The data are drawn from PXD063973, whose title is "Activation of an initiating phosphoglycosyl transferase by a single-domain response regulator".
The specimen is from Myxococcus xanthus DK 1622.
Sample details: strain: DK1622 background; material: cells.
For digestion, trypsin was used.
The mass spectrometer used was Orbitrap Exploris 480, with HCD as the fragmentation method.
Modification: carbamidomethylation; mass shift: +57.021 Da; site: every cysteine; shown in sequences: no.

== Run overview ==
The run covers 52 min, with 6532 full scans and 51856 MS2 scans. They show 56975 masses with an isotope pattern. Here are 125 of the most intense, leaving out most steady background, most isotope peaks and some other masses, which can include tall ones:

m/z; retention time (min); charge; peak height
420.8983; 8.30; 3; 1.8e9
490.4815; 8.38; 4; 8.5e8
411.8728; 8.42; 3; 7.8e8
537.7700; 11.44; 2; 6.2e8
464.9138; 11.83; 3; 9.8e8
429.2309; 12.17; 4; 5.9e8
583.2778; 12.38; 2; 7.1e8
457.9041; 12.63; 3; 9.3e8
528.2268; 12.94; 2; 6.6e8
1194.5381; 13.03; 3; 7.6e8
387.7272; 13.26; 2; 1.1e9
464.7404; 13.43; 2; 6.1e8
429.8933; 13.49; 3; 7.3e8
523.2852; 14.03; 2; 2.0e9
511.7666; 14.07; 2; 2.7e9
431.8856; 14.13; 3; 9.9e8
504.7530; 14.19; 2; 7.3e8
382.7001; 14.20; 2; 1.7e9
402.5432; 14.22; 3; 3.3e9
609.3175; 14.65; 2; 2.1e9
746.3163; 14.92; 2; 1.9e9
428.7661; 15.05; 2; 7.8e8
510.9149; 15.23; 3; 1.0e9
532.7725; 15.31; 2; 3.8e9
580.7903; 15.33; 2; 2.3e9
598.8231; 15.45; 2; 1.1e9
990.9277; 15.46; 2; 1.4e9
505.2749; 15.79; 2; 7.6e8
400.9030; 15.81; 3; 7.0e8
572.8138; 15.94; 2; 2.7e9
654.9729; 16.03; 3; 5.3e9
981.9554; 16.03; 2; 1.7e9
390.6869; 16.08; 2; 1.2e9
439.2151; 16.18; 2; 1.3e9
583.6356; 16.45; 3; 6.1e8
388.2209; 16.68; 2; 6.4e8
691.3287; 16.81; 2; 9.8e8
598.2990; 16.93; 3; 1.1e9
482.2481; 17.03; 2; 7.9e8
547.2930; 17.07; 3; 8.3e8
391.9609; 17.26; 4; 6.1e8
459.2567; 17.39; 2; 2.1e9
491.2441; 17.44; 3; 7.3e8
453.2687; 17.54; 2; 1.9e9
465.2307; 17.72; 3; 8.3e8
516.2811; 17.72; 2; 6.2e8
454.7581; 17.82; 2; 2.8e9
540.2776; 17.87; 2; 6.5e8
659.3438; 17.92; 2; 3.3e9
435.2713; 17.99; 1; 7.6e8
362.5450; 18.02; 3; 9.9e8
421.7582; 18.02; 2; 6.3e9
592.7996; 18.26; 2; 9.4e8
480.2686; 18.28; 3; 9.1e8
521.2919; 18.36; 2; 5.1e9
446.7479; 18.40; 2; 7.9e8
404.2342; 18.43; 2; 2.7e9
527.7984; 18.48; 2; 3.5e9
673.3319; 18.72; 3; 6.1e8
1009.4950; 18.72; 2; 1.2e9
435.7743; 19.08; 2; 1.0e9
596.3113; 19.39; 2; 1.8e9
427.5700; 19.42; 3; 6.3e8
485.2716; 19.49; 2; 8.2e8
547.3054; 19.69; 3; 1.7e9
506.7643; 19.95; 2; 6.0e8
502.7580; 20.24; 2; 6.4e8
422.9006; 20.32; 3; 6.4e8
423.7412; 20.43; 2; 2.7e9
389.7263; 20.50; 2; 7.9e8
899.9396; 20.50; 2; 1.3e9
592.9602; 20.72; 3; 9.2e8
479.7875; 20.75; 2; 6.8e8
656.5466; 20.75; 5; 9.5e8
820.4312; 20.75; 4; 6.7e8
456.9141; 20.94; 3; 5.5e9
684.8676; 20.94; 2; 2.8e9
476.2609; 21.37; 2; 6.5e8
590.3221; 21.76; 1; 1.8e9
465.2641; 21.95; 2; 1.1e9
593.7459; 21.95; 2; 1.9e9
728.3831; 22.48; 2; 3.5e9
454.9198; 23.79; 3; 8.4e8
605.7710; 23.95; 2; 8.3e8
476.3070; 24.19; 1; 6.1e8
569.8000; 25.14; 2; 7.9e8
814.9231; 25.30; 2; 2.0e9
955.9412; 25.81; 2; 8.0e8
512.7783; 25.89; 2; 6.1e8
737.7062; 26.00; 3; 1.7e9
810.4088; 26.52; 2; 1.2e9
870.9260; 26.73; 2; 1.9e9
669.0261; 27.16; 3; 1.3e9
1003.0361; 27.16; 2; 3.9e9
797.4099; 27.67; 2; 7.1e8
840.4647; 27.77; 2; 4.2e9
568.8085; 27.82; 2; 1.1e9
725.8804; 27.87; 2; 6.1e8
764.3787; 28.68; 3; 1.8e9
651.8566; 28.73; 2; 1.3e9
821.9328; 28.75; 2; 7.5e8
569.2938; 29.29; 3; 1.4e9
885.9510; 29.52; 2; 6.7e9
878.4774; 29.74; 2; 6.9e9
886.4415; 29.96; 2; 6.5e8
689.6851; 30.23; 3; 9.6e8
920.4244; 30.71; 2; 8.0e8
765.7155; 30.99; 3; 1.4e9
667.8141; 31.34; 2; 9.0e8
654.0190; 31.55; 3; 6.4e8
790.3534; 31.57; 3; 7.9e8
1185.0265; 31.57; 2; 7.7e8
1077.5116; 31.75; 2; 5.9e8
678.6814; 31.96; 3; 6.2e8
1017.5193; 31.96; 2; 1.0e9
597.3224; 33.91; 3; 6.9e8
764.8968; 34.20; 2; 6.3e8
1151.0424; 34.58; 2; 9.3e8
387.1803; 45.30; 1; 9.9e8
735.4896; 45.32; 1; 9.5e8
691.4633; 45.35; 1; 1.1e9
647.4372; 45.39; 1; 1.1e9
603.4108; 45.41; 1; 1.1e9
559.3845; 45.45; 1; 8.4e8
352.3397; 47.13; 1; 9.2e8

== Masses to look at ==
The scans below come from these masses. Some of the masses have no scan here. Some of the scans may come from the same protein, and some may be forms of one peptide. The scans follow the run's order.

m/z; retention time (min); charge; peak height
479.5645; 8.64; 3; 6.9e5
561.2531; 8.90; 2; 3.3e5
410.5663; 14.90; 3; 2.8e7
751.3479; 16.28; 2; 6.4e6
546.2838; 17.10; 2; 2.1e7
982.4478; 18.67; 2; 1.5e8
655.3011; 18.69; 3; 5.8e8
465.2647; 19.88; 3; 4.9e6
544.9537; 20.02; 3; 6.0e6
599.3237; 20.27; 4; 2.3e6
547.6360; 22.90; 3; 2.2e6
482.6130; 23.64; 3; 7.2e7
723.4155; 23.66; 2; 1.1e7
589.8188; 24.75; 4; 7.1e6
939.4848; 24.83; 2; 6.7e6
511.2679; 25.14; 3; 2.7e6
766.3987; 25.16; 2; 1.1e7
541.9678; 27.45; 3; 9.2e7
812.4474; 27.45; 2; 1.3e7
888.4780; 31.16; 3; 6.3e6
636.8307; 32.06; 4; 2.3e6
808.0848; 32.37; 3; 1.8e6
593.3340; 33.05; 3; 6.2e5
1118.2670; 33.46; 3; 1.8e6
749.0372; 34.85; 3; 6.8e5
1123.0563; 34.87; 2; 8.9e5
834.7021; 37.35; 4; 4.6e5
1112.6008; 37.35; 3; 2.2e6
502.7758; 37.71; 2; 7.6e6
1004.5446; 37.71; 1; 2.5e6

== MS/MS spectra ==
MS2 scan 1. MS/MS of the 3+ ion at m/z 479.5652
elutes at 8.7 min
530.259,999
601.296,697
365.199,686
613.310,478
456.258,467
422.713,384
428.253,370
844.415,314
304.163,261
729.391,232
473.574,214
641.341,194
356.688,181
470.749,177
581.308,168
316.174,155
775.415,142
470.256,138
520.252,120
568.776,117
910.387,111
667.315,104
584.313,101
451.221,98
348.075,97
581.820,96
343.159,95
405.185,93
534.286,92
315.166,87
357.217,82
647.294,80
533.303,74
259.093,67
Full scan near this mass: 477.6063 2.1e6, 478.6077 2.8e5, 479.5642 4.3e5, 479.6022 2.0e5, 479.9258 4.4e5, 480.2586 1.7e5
Marked peaks: 451.22 is b4; 456.26 is y4; 520.25 is b5-H2O; 584.31 is y6; 641.34 is y7; 667.32 is b6; 910.39 is b9
Best match: HAELSEEGGAPPSR (0.90)
Protein: Aha1 domain protein (MXAN_0676, Q1DEH9)

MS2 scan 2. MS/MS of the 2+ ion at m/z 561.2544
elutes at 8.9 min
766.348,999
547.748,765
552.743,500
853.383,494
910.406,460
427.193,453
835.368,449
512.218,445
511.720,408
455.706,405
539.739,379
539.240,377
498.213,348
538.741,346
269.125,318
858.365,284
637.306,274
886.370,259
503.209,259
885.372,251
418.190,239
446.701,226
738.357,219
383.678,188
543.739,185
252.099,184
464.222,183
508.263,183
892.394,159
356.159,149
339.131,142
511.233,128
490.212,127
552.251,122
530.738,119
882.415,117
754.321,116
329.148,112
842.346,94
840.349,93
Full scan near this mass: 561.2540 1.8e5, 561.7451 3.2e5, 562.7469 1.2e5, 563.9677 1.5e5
Marked peaks: -
Best match: no reliable match

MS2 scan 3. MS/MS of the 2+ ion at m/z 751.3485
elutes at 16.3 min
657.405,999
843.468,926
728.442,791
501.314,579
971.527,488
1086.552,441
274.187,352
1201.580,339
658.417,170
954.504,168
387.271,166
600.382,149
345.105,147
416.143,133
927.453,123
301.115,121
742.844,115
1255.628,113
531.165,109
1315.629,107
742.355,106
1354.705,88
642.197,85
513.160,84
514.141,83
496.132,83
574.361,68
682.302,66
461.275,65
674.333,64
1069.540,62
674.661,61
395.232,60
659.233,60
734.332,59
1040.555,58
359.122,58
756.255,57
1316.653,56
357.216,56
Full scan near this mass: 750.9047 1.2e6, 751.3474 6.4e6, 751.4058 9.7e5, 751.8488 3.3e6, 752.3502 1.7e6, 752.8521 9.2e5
Marked peaks: -
Best match: unassigned

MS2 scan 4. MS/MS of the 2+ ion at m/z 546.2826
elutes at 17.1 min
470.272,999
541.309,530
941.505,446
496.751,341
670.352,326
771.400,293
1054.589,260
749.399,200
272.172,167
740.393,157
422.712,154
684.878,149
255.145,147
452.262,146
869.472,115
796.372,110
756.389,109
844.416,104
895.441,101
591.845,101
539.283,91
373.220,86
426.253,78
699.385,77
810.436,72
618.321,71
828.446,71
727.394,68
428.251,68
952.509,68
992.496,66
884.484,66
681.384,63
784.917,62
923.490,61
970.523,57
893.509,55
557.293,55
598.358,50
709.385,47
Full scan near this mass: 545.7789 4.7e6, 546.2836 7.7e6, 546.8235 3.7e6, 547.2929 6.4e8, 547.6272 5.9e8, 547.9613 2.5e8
Marked peaks: 496.75 is y8^2+; 796.37 is y6; 895.44 is y7; 992.50 is y8
Best match: VPVEEYVEK (0.90)
Protein: Uncharacterized protein (MXAN_4553, Q1D3Q2)

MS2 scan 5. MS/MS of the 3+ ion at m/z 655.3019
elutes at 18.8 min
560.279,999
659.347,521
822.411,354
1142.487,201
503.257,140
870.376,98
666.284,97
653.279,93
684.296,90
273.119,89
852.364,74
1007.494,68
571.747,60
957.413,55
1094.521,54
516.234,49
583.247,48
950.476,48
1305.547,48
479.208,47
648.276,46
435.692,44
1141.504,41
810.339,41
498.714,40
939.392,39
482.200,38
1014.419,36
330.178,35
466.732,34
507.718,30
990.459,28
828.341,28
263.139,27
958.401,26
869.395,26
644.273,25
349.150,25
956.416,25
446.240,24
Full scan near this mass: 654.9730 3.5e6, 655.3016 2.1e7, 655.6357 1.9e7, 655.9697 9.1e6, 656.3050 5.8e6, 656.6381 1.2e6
Marked peaks: 263.14 is YV internal; 273.12 is SGQ internal; 330.18 is y7^2+; 349.15 is GQY internal; 446.24 is y4; 466.73 is y9-H2O^2+; 498.71 is b10-NH3^2+; 503.26 is y5; 560.28 is y6; 644.27 is b12-NH3^2+; 659.35 is y7; 666.28 is b7-NH3; 822.41 is y8; 852.36 is b8-NH3; 869.40 is b8; 939.39 is b9-NH3; 950.48 is y9; 956.42 is b9; 957.41 is b9 iso1; 990.46 is y10-NH3; 1007.49 is y10; 1094.52 is y11; 1141.50 is b11
Best match: NAHSATTWSGQYVGGAEAR at M+1 (0.90)
Protein: Streptavidin (P22629, Streptomyces avidinii), a common contaminant

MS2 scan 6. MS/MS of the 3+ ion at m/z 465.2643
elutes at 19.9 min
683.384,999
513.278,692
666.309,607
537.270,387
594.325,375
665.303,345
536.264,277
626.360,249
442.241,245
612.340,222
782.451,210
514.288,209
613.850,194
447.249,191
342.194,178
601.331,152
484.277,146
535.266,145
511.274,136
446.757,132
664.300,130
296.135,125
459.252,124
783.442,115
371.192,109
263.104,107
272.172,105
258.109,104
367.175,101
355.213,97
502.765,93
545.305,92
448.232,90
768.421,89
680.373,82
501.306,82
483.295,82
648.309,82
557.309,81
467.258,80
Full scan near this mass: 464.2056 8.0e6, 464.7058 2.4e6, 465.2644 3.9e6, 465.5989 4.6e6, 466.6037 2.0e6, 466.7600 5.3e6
Marked peaks: 258.11 is EQ internal; 296.14 is ASH internal; 342.19 is y7^2+; 355.21 is y3; 367.18 is ASHA internal; 371.19 is LEQ internal; 442.24 is y4; 446.76 is y9-H2O^2+; 447.25 is y9-NH3^2+; 459.25 is p-H2O^3+; 467.26 is b4-NH3; 484.28 is b4; 511.27 is y10-H2O^2+; 513.28 is y5; 594.33 is b5-H2O; 612.34 is b5; 626.36 is y6; 683.38 is y7; 768.42 is b7; 782.45 is y8
Best match: QLLEQVGLASHAK (0.99)
Protein: ABC transporter, ATP-binding protein (MXAN_2430, Q1D9M3)

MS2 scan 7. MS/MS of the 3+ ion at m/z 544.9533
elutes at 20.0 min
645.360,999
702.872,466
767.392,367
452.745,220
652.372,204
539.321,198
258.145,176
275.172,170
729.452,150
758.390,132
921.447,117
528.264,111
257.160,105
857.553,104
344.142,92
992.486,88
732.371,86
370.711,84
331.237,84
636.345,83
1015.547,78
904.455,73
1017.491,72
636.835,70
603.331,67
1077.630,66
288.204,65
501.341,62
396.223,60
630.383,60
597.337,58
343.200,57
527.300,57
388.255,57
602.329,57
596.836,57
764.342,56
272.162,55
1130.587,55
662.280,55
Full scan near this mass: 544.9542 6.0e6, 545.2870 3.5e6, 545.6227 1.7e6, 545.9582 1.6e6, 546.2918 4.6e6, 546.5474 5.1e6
Marked peaks: 257.16 is y2-H2O; 258.15 is y2-NH3; 275.17 is y2; 344.14 is b3; 388.26 is y3; 501.34 is y4; 539.32 is y9^2+; 596.84 is y10^2+; 597.34 is y10^2+ iso1; 630.38 is y5; 645.36 is y11^2+; 702.87 is y12^2+; 729.45 is y6; 758.39 is y13-H2O^2+; 767.39 is y13^2+; 857.55 is y7; 1077.63 is y9
Best match: VEDPDGYKVELIQK (0.99)
Protein: lactoylglutathione lyase (gloA, Q1DF23)

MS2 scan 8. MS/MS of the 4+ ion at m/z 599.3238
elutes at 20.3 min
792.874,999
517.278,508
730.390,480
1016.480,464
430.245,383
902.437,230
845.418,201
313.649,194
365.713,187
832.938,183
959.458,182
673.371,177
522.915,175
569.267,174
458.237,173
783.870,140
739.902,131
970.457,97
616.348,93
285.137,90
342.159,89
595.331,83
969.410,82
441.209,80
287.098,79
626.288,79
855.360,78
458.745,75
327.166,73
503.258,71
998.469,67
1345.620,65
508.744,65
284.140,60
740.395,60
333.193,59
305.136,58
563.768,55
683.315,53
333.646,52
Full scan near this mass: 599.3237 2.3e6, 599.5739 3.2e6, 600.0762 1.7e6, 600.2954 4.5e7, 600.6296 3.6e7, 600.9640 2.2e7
Marked peaks: 365.71 is y6^2+; 458.75 is y8^2+; 503.26 is y4; 517.28 is b14^3+; 595.33 is y16^3+; 673.37 is b12-H2O^2+; 739.90 is b13^2+; 832.94 is b15^2+
Best match: RPVEEVRAELLADADVKEQAR (0.90)
Protein: Uncharacterized protein (MXAN_4553, Q1D3Q2)

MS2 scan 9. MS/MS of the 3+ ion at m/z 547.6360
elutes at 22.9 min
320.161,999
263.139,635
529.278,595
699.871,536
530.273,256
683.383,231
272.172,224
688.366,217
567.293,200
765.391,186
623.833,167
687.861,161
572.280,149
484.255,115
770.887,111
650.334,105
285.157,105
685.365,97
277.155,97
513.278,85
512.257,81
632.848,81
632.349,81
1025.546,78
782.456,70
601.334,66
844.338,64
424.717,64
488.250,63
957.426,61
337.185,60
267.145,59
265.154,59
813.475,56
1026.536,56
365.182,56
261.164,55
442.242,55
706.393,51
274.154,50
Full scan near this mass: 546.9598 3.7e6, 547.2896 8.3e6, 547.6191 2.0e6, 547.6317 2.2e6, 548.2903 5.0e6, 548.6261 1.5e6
Marked peaks: 442.24 is y4; 488.25 is b4; 513.28 is y5; 601.33 is b5; 683.38 is y7; 782.46 is y8
Best match: VM[Oxidation]QLLEQVGLASHAK at M+1 (0.80); alternatively something else (0.20)
Protein: ABC transporter, ATP-binding protein (MXAN_2430, Q1D9M3), if the peptide is right

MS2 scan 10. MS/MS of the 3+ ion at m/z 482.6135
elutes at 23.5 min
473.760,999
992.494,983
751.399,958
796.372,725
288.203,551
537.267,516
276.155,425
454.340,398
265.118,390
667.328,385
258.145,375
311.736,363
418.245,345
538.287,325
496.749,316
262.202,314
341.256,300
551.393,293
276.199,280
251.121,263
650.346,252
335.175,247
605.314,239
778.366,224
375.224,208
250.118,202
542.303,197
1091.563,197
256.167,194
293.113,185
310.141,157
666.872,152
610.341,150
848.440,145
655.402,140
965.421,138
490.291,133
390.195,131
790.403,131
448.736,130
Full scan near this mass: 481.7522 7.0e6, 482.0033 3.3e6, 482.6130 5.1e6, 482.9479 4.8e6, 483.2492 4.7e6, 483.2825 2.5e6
Relative to scan 4, this peptide measures about 354.27 Da heavier. Recurring here: that scan's y6, y8 and y8^2+.
Marked peaks: 258.15 is y2-H2O; 265.12 is EY-CO internal; 276.16 is y2; 276.20 is b5^2+; 293.11 is EY internal; 341.26 is LKV internal; 375.22 is y3; 454.34 is b4; 496.75 is y8^2+; 538.29 is y4; 551.39 is b5; 610.34 is y10^2+; 666.87 is y11^2+; 667.33 is y5; 778.37 is y6-H2O; 796.37 is y6; 992.49 is y8; 1091.56 is y9
Best match: LLKVPVEEYVEK (0.99)
Protein: Uncharacterized protein (MXAN_4553, Q1D3Q2)

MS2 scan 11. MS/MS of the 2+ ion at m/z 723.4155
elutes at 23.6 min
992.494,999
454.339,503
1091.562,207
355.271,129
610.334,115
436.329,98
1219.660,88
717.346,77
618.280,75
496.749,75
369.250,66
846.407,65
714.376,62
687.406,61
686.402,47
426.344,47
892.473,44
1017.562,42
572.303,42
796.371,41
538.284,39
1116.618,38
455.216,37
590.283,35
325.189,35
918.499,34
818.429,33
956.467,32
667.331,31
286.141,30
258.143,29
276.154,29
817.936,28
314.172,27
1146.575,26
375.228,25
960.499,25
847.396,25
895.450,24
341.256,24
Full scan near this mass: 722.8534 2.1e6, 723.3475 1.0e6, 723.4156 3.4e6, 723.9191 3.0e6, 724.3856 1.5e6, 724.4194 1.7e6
Same neutral mass as scan 10, in a different charge state and at about the same time. The peaks in common include that scan's y3, y4, y5, y6, y8, y8^2+, y9 and y10^2+.
Marked peaks: 258.14 is y2-H2O; 276.15 is y2; 341.26 is LKV internal; 355.27 is b3; 375.23 is y3; 426.34 is a4; 436.33 is b4-H2O; 454.34 is b4; 455.22 is PVEE internal; 496.75 is y8^2+; 538.28 is y4; 610.33 is y10^2+; 618.28 is PVEEY internal; 667.33 is y5; 717.35 is PVEEYV internal; 796.37 is y6; 895.45 is y7; 992.49 is y8; 1091.56 is y9; 1219.66 is y10
Best match: LLKVPVEEYVEK (0.99)
Protein: Uncharacterized protein (MXAN_4553, Q1D3Q2)

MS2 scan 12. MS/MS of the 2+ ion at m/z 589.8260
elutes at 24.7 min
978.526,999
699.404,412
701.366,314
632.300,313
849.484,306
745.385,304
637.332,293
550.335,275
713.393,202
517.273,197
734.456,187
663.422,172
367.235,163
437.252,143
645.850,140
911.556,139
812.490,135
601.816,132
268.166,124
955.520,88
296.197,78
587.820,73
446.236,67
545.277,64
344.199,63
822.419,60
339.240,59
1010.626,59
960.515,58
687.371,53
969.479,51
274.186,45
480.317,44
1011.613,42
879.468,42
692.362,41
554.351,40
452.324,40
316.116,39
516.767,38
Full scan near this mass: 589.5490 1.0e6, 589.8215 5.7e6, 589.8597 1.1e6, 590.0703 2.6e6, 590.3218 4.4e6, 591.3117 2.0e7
Marked peaks: 274.19 is y2; 316.12 is EDA internal; 437.25 is y3; 550.34 is y4; 663.42 is y5; 734.46 is y6; 849.48 is y7; 960.52 is y8-H2O; 978.53 is y8
Best match: TVEDAIIYVR (0.99)
Protein: Type IV pilus assembly protein PilC (pilC, Q1D0A0)
Further peaks fit a co-eluting peptide: APVVIPAGVEVK, charge 2, m/z 589.86; its peaks: 268.17 is b3; 367.24 is b4; 480.32 is b5; 699.40 is y7; 812.49 is y8; 911.56 is y9; 1010.63 is y10

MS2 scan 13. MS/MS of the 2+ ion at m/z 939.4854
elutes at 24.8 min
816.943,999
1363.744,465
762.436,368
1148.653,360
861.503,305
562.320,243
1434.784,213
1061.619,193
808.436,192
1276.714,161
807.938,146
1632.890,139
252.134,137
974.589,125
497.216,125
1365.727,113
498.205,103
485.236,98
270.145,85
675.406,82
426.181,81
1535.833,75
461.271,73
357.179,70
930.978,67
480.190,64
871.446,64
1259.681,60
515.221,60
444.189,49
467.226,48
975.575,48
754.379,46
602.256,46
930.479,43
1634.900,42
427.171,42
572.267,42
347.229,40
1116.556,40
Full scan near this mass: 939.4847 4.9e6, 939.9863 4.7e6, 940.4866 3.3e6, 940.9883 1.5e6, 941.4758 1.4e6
Marked peaks: 252.13 is PTA-H2O internal; 270.15 is PTA internal; 347.23 is y3; 357.18 is PTAS internal; 426.18 is b4-H2O; 427.17 is b4-NH3; 444.19 is b4; 461.27 is y4; 485.24 is PTASQ internal; 497.22 is b5-H2O; 498.21 is b5-NH3; 515.22 is b5; 562.32 is y5; 572.27 is PTASQS internal; 602.26 is b6; 675.41 is y6; 762.44 is y7; 807.94 is y16-H2O^2+; 808.44 is y16-NH3^2+; 816.94 is y16^2+; 861.50 is y8; 930.48 is p-H2O^2+; 930.98 is p-NH3^2+; 974.59 is y9; 1061.62 is y10; 1148.65 is y11; 1259.68 is y12-NH3; 1276.71 is y12; 1363.74 is y13; 1434.78 is y14; 1535.83 is y15; 1632.89 is y16
Best match: MNPTASQSSIVSITNVTK (0.99)
Protein: ABC transporter, ATP-binding protein (MXAN_2430, Q1D9M3)

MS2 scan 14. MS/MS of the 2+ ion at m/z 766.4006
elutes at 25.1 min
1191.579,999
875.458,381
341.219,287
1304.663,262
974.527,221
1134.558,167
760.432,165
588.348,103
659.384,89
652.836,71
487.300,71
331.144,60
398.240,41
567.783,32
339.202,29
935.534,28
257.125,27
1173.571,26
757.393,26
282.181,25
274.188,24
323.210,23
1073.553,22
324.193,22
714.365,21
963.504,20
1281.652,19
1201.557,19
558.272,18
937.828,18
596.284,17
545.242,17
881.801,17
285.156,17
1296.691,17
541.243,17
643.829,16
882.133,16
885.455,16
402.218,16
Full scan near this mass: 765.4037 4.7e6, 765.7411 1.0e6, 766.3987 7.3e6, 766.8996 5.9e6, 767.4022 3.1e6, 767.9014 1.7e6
Marked peaks: 274.19 is y2; 323.21 is b3-H2O; 324.19 is b3-NH3; 331.14 is IGC internal; 341.22 is b3; 398.24 is b4; 487.30 is y5; 541.24 is b5-NH3; 558.27 is b5; 567.78 is y11^2+; 588.35 is y6; 643.83 is y13-H2O^2+; 652.84 is y13^2+; 659.38 is y7; 757.39 is p-H2O^2+; 760.43 is y8; 875.46 is y9; 974.53 is y10; 1134.56 is y11; 1173.57 is y12-H2O; 1191.58 is y12; 1304.66 is y13
Best match: NLIGCVDTATGGVVR (0.99)
Protein: ABC transporter, ATP-binding protein (MXAN_2430, Q1D9M3)

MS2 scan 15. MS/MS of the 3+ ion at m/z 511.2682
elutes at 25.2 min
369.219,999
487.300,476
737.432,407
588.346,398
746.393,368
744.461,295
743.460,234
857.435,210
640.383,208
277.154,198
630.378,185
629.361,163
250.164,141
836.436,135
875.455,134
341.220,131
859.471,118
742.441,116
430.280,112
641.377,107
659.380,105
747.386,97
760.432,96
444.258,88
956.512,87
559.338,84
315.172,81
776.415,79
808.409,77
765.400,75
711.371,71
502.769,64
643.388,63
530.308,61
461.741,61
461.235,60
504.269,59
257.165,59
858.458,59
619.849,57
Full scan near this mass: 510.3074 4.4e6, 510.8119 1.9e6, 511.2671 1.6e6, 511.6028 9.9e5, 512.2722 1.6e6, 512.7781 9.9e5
The same neutral mass as scan 14, at another charge and at about the same time. Shared peaks include scan 14's b3, y5, y6, y7, y8 and y9.
Marked peaks: 257.17 is y2-NH3; 341.22 is b3; 430.28 is y4; 487.30 is y5; 588.35 is y6; 641.38 is y7-H2O; 659.38 is y7; 760.43 is y8; 857.44 is y9-H2O; 875.46 is y9; 956.51 is y10-H2O
Best match: NLIGCVDTATGGVVR (0.99)
Protein: ABC transporter, ATP-binding protein (MXAN_2430, Q1D9M3)

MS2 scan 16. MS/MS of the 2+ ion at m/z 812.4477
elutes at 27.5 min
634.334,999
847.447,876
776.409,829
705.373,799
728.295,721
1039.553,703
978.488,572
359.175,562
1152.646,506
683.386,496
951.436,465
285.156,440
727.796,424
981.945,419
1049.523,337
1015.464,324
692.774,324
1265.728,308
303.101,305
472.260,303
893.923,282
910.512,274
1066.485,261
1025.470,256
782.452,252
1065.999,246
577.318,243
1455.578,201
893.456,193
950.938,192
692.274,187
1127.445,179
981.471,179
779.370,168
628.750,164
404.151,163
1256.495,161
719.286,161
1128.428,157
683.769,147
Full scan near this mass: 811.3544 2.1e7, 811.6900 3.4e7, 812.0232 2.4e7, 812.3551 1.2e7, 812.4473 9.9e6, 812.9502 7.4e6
Marked peaks: 285.16 is QVG internal; 359.18 is b3; 472.26 is b4; 683.39 is y7; 782.45 is y8; 910.51 is y9; 1039.55 is y10; 1152.65 is y11; 1265.73 is y12
Best match: VMQLLEQVGLASHAK (0.90)
Protein: ABC transporter, ATP-binding protein (MXAN_2430, Q1D9M3)

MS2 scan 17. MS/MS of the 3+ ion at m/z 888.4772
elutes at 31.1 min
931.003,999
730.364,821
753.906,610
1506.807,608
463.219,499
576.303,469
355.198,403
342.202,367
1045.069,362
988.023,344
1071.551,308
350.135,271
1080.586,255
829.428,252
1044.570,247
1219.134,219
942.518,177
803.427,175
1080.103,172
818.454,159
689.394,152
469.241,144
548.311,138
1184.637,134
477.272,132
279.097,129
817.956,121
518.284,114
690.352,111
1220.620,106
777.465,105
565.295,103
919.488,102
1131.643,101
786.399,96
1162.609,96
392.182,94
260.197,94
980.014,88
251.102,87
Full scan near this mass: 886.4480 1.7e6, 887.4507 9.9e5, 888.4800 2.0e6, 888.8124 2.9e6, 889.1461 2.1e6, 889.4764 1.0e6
Marked peaks: 251.10 is DY-CO internal; 260.20 is y2; 279.10 is DY internal; 342.20 is b3; 350.14 is DYA internal; 355.20 is PEK internal; 392.18 is IDY internal; 463.22 is IDYA internal; 469.24 is NPEK internal; 518.28 is y4; 548.31 is a5; 565.30 is PPQIE internal; 576.30 is b5; 689.39 is b6; 730.36 is y6; 753.91 is y13^2+; 786.40 is b7-NH3; 803.43 is b7; 817.96 is y14^2+; 818.45 is y14^2+ iso1; 829.43 is y7; 931.00 is y16^2+; 942.52 is y8; 988.02 is y17^2+; 1044.57 is y18^2+; 1045.07 is y18^2+ iso1; 1071.55 is y9; 1184.64 is y10; 1219.13 is y21^2+; 1506.81 is y13
Best match: IIDYALNPEKPPQIEIVPDEELK (0.50); alternatively IIDYALNPEKPPQLEIVPDEELK (0.50)
I/L variants: identical fragment masses.
Protein: Uncharacterized protein (MXAN_4553, Q1D3Q2)

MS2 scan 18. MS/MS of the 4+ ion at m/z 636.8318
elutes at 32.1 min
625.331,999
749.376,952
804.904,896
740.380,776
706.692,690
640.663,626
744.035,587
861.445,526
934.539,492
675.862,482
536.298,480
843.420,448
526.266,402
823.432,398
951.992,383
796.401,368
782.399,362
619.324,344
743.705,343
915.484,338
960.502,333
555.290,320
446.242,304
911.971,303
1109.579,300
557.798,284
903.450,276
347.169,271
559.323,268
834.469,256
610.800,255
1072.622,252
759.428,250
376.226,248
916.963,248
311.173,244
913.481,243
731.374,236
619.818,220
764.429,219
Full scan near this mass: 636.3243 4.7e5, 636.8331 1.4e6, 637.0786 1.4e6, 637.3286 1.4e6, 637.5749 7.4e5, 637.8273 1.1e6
Marked peaks: 311.17 is PNV internal; 347.17 is y3; 446.24 is y4; 526.27 is b5; 555.29 is y10^2+; 559.32 is y5; 610.80 is y11-NH3^2+; 619.32 is y11^2+; 625.33 is b6; 640.66 is y17^3+; 675.86 is y12^2+; 731.37 is y13-H2O^2+; 740.38 is y13^2+; 782.40 is y21^3+; 796.40 is y14-NH3^2+; 804.90 is y14^2+; 823.43 is b8; 861.45 is y15^2+; 903.45 is y16-NH3^2+; 911.97 is y16^2+; 915.48 is y8; 951.99 is y17-NH3^2+; 960.50 is y17^2+; 1109.58 is y10
Best match: AKDPNVPTIEELQGHLQDIVDGR (0.99)
Protein: Uncharacterized protein (MXAN_4553, Q1D3Q2)

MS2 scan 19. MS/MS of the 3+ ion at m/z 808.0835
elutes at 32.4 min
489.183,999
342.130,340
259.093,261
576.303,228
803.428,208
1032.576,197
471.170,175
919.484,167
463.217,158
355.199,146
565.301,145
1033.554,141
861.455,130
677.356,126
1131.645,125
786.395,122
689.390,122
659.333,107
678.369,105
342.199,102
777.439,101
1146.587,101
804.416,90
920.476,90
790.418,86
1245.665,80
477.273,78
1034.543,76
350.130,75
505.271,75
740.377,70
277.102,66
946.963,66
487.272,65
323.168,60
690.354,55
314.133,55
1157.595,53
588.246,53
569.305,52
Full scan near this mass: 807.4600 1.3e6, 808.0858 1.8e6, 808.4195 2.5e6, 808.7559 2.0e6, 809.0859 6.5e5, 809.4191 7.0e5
Marked peaks: 259.09 is y2-H2O; 277.10 is y2; 323.17 is PPQ internal; 342.13 is PDE internal; 342.20 is b3; 355.20 is PEK internal; 463.22 is IDYA internal; 471.17 is y4-H2O; 477.27 is a4; 489.18 is y4; 505.27 is b4; 565.30 is PPQIE internal; 576.30 is b5; 588.25 is y5; 677.36 is PEKPPQ internal; 689.39 is b6; 786.40 is b7-NH3; 803.43 is b7; 861.46 is b15^2+; 1146.59 is y20-NH3^2+
Best match: IIDYALNPEKPPQIEIVPDEE (0.60); alternatively IIDYALNPEKPPQLEIVPDEE (0.30)
I/L variants: identical fragment masses.
Protein: Uncharacterized protein (MXAN_4553, Q1D3Q2)

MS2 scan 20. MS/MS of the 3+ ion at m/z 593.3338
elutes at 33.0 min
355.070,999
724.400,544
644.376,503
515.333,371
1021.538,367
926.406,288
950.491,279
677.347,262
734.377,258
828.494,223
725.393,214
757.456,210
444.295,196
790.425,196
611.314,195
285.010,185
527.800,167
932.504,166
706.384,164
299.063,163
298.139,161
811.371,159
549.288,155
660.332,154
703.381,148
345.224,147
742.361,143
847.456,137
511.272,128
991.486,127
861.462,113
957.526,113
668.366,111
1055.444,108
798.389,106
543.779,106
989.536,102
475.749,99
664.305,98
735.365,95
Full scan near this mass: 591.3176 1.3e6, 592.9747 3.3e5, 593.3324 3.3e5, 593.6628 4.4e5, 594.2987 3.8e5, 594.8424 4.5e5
Marked peaks: 298.14 is PEA internal; 345.22 is y3; 444.30 is y4; 475.75 is b8^2+; 511.27 is b9^2+; 515.33 is y5; 527.80 is y10^2+; 611.31 is b5; 644.38 is y6; 706.38 is b6-H2O; 724.40 is b6; 757.46 is y7; 828.49 is y8; 950.49 is b8; 957.53 is y9; 1021.54 is b9
Best match: ELRPDIPEALEAVVAR (0.99)
Protein: Serine/threonine protein kinase (MXAN_2980, Q1D834)

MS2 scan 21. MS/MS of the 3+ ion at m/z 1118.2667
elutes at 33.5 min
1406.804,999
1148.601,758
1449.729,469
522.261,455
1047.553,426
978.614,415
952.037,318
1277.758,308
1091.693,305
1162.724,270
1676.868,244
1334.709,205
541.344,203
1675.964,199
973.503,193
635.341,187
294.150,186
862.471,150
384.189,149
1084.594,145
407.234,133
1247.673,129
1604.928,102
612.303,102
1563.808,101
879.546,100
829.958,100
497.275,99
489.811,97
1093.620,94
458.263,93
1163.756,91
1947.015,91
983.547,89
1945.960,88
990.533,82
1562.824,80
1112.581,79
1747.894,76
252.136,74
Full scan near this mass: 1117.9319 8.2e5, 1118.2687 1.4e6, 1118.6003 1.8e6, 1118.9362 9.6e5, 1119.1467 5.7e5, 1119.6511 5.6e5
Marked peaks: 294.15 is y2; 384.19 is PTAN internal; 407.23 is y3; 458.26 is y4-CH4SO; 489.81 is b9^2+; 497.28 is PTANL internal; 522.26 is y4; 541.34 is b5; 612.30 is PTANLD internal; 635.34 is y5; 829.96 is b16-NH3^2+; 862.47 is y7; 879.55 is b8; 952.04 is b18^2+; 973.50 is y18^2+; 978.61 is b9; 990.53 is y8; 1047.55 is y9; 1091.69 is b10; 1148.60 is y10; 1162.72 is b11; 1247.67 is y11; 1277.76 is b12; 1334.71 is y12; 1406.80 is b13; 1449.73 is y13; 1562.82 is y14; 1604.93 is b15; 1675.96 is b16; 1676.87 is y15; 1747.89 is y16
Best match: ALVTRPQLVLADEPTANLDSVTGQNIIDLM[Oxidation]K at M+1 (0.99)
Protein: ABC transporter, ATP-binding protein (MXAN_2430, Q1D9M3)

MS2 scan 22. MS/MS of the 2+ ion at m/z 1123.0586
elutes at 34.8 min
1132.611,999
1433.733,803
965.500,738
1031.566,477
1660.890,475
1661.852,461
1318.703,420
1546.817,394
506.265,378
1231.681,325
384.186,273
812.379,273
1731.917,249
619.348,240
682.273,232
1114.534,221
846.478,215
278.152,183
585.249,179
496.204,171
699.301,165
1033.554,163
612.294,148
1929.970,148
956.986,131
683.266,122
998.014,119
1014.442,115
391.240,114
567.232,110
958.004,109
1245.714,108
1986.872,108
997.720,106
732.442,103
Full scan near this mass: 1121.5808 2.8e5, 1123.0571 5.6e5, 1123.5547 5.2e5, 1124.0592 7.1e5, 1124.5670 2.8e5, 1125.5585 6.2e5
Marked peaks: 278.15 is y2; 384.19 is PTAN internal; 391.24 is y3; 496.20 is b5-H2O; 506.27 is y4; 567.23 is b6-H2O; 585.25 is b6; 619.35 is y5; 682.27 is b7-NH3; 699.30 is b7; 732.44 is y6; 812.38 is b8; 846.48 is y7; 956.99 is y18-NH3^2+; 965.50 is y18^2+; 1014.44 is b10; 1031.57 is y9; 1114.53 is p-NH3^2+; 1132.61 is y10; 1231.68 is y11; 1318.70 is y12; 1433.73 is y13; 1546.82 is y14; 1660.89 is y15; 1731.92 is y16; 1929.97 is y18
Best match: ADEPTANLDSVTGQNIIDLMK (0.99)
Protein: ABC transporter, ATP-binding protein (MXAN_2430, Q1D9M3)

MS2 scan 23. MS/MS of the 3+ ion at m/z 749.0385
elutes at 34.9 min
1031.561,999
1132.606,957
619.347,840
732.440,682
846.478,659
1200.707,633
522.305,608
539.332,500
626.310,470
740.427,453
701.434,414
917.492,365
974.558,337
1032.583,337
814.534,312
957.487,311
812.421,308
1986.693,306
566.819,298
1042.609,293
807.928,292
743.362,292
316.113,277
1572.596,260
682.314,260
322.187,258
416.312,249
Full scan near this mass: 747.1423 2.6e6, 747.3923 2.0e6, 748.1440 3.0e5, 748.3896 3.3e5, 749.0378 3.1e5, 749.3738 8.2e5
Same neutral mass as scan 22, at another charge and at about the same time. Shared peaks include that scan's y5, y6, y7, y9 and y10.
Marked peaks: 316.11 is b3; 619.35 is y5; 732.44 is y6; 743.36 is p-NH3^3+; 846.48 is y7; 1031.56 is y9; 1132.61 is y10
Best match: ADEPTANLDSVTGQNIIDLMK (0.90)
Protein: ABC transporter, ATP-binding protein (MXAN_2430, Q1D9M3)

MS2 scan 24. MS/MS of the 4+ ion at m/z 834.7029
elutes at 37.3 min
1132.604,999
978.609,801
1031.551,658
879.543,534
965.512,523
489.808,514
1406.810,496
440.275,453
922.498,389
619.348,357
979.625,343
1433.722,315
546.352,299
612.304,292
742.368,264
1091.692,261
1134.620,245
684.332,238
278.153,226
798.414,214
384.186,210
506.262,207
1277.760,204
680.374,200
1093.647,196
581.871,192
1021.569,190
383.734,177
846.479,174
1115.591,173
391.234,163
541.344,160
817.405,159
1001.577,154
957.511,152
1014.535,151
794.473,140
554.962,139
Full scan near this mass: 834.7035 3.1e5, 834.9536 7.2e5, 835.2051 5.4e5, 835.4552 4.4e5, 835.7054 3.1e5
Relative to scan 22, this peptide measures about 1090.68 Da heavier. The peaks in common include that scan's y3, y4, y5, y7, y9, y10, y13 and y18^2+.
Marked peaks: 278.15 is y2; 383.73 is b7^2+; 384.19 is PTAN internal; 391.23 is y3; 440.28 is b8^2+; 489.81 is b9^2+; 506.26 is y4; 541.34 is b5; 546.35 is b10^2+; 581.87 is b11^2+; 619.35 is y5; 846.48 is y7; 879.54 is b8; 957.51 is y8-NH3; 965.51 is y18^2+; 978.61 is b9; 1014.54 is y9-NH3; 1031.55 is y9; 1091.69 is b10; 1115.59 is y10-NH3; 1132.60 is y10; 1277.76 is b12; 1406.81 is b13; 1433.72 is y13
Best match: ALVTRPQLVLADEPTANLDSVTGQNIIDLMK (0.99)
Protein: ABC transporter, ATP-binding protein (MXAN_2430, Q1D9M3)

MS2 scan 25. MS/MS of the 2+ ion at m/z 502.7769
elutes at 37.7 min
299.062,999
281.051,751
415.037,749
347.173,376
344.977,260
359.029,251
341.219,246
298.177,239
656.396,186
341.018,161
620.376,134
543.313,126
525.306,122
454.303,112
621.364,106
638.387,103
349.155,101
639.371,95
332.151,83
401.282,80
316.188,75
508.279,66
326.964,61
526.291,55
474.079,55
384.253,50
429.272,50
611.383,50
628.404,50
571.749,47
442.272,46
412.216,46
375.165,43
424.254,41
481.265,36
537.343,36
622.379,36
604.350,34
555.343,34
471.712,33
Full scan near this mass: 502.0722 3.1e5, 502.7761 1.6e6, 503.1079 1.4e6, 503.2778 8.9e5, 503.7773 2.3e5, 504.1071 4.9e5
Marked peaks: 298.18 is b3-H2O; 316.19 is b3; 349.16 is y3; 429.27 is b4; 525.31 is b5-H2O; 526.29 is b5-NH3; 543.31 is b5; 628.40 is a6; 638.39 is b6-H2O; 639.37 is b6-NH3; 656.40 is b6
Best match: TTLLNLIGC (0.98)
Protein: ABC transporter, ATP-binding protein (MXAN_2430, Q1D9M3)

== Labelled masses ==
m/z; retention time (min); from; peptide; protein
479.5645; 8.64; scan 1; HAELSEEGGAPPSR; Aha1 domain protein (Q1DEH9)
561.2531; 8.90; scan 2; unassigned; -
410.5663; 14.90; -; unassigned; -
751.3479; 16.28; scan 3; unassigned; -
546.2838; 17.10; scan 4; VPVEEYVEK; Uncharacterized protein (Q1D3Q2)
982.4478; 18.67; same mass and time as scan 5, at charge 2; NAHSATTWSGQYVGGAEAR at M+1; Streptavidin (P22629) of Streptomyces avidinii, a contaminant
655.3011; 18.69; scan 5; NAHSATTWSGQYVGGAEAR at M+1; Streptavidin (P22629) of Streptomyces avidinii, a contaminant
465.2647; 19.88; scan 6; QLLEQVGLASHAK; ABC transporter, ATP-binding protein (Q1D9M3)
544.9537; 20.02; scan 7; VEDPDGYKVELIQK; gloA
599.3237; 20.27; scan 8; RPVEEVRAELLADADVKEQAR; Uncharacterized protein (Q1D3Q2)
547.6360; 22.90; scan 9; VM[Oxidation]QLLEQVGLASHAK at M+1 (uncertain); ABC transporter, ATP-binding protein (Q1D9M3), if the peptide is right
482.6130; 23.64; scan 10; LLKVPVEEYVEK; Uncharacterized protein (Q1D3Q2)
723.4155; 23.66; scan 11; LLKVPVEEYVEK; Uncharacterized protein (Q1D3Q2)
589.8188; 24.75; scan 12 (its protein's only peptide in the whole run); TVEDAIIYVR; pilC (rests on one peptide)
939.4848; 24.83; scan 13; MNPTASQSSIVSITNVTK; ABC transporter, ATP-binding protein (Q1D9M3)
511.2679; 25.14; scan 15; NLIGCVDTATGGVVR; ABC transporter, ATP-binding protein (Q1D9M3)
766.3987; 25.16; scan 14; NLIGCVDTATGGVVR; ABC transporter, ATP-binding protein (Q1D9M3)
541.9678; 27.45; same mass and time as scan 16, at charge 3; VMQLLEQVGLASHAK; ABC transporter, ATP-binding protein (Q1D9M3)
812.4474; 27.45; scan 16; VMQLLEQVGLASHAK; ABC transporter, ATP-binding protein (Q1D9M3)
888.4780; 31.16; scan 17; IIDYALNPEKPPQIEIVPDEELK (I or L uncertain); Uncharacterized protein (Q1D3Q2)
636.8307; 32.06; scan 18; AKDPNVPTIEELQGHLQDIVDGR; Uncharacterized protein (Q1D3Q2)
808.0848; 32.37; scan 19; IIDYALNPEKPPQIEIVPDEE (I or L uncertain); Uncharacterized protein (Q1D3Q2)
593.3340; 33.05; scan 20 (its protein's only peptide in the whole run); ELRPDIPEALEAVVAR; Serine/threonine protein kinase (Q1D834) (rests on one peptide)
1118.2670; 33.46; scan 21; ALVTRPQLVLADEPTANLDSVTGQNIIDLM[Oxidation]K at M+1; ABC transporter, ATP-binding protein (Q1D9M3)
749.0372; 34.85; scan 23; ADEPTANLDSVTGQNIIDLMK; ABC transporter, ATP-binding protein (Q1D9M3)
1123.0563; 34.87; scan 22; ADEPTANLDSVTGQNIIDLMK; ABC transporter, ATP-binding protein (Q1D9M3)
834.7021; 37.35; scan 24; ALVTRPQLVLADEPTANLDSVTGQNIIDLMK; ABC transporter, ATP-binding protein (Q1D9M3)
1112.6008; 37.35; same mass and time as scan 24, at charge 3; ALVTRPQLVLADEPTANLDSVTGQNIIDLMK; ABC transporter, ATP-binding protein (Q1D9M3)
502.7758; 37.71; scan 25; TTLLNLIGC; ABC transporter, ATP-binding protein (Q1D9M3)
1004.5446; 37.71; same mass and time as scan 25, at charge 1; TTLLNLIGC; ABC transporter, ATP-binding protein (Q1D9M3)

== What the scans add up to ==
- Scans 4, 8, 10, 11, 17, 18 and 19: 6 peptides of Uncharacterized protein (MXAN_4553, Q1D3Q2). These scans cover residues 32-110 of its 169 residues.
- Scans 6, 13, 14, 15, 16, 21, 22, 23, 24 and 25: 7 peptides of ABC transporter, ATP-binding protein (MXAN_2430, Q1D9M3). These scans cover residues 1-18, 54-72, 132-146 and 165-195 of its 247 residues. Scan 9 may belong here too.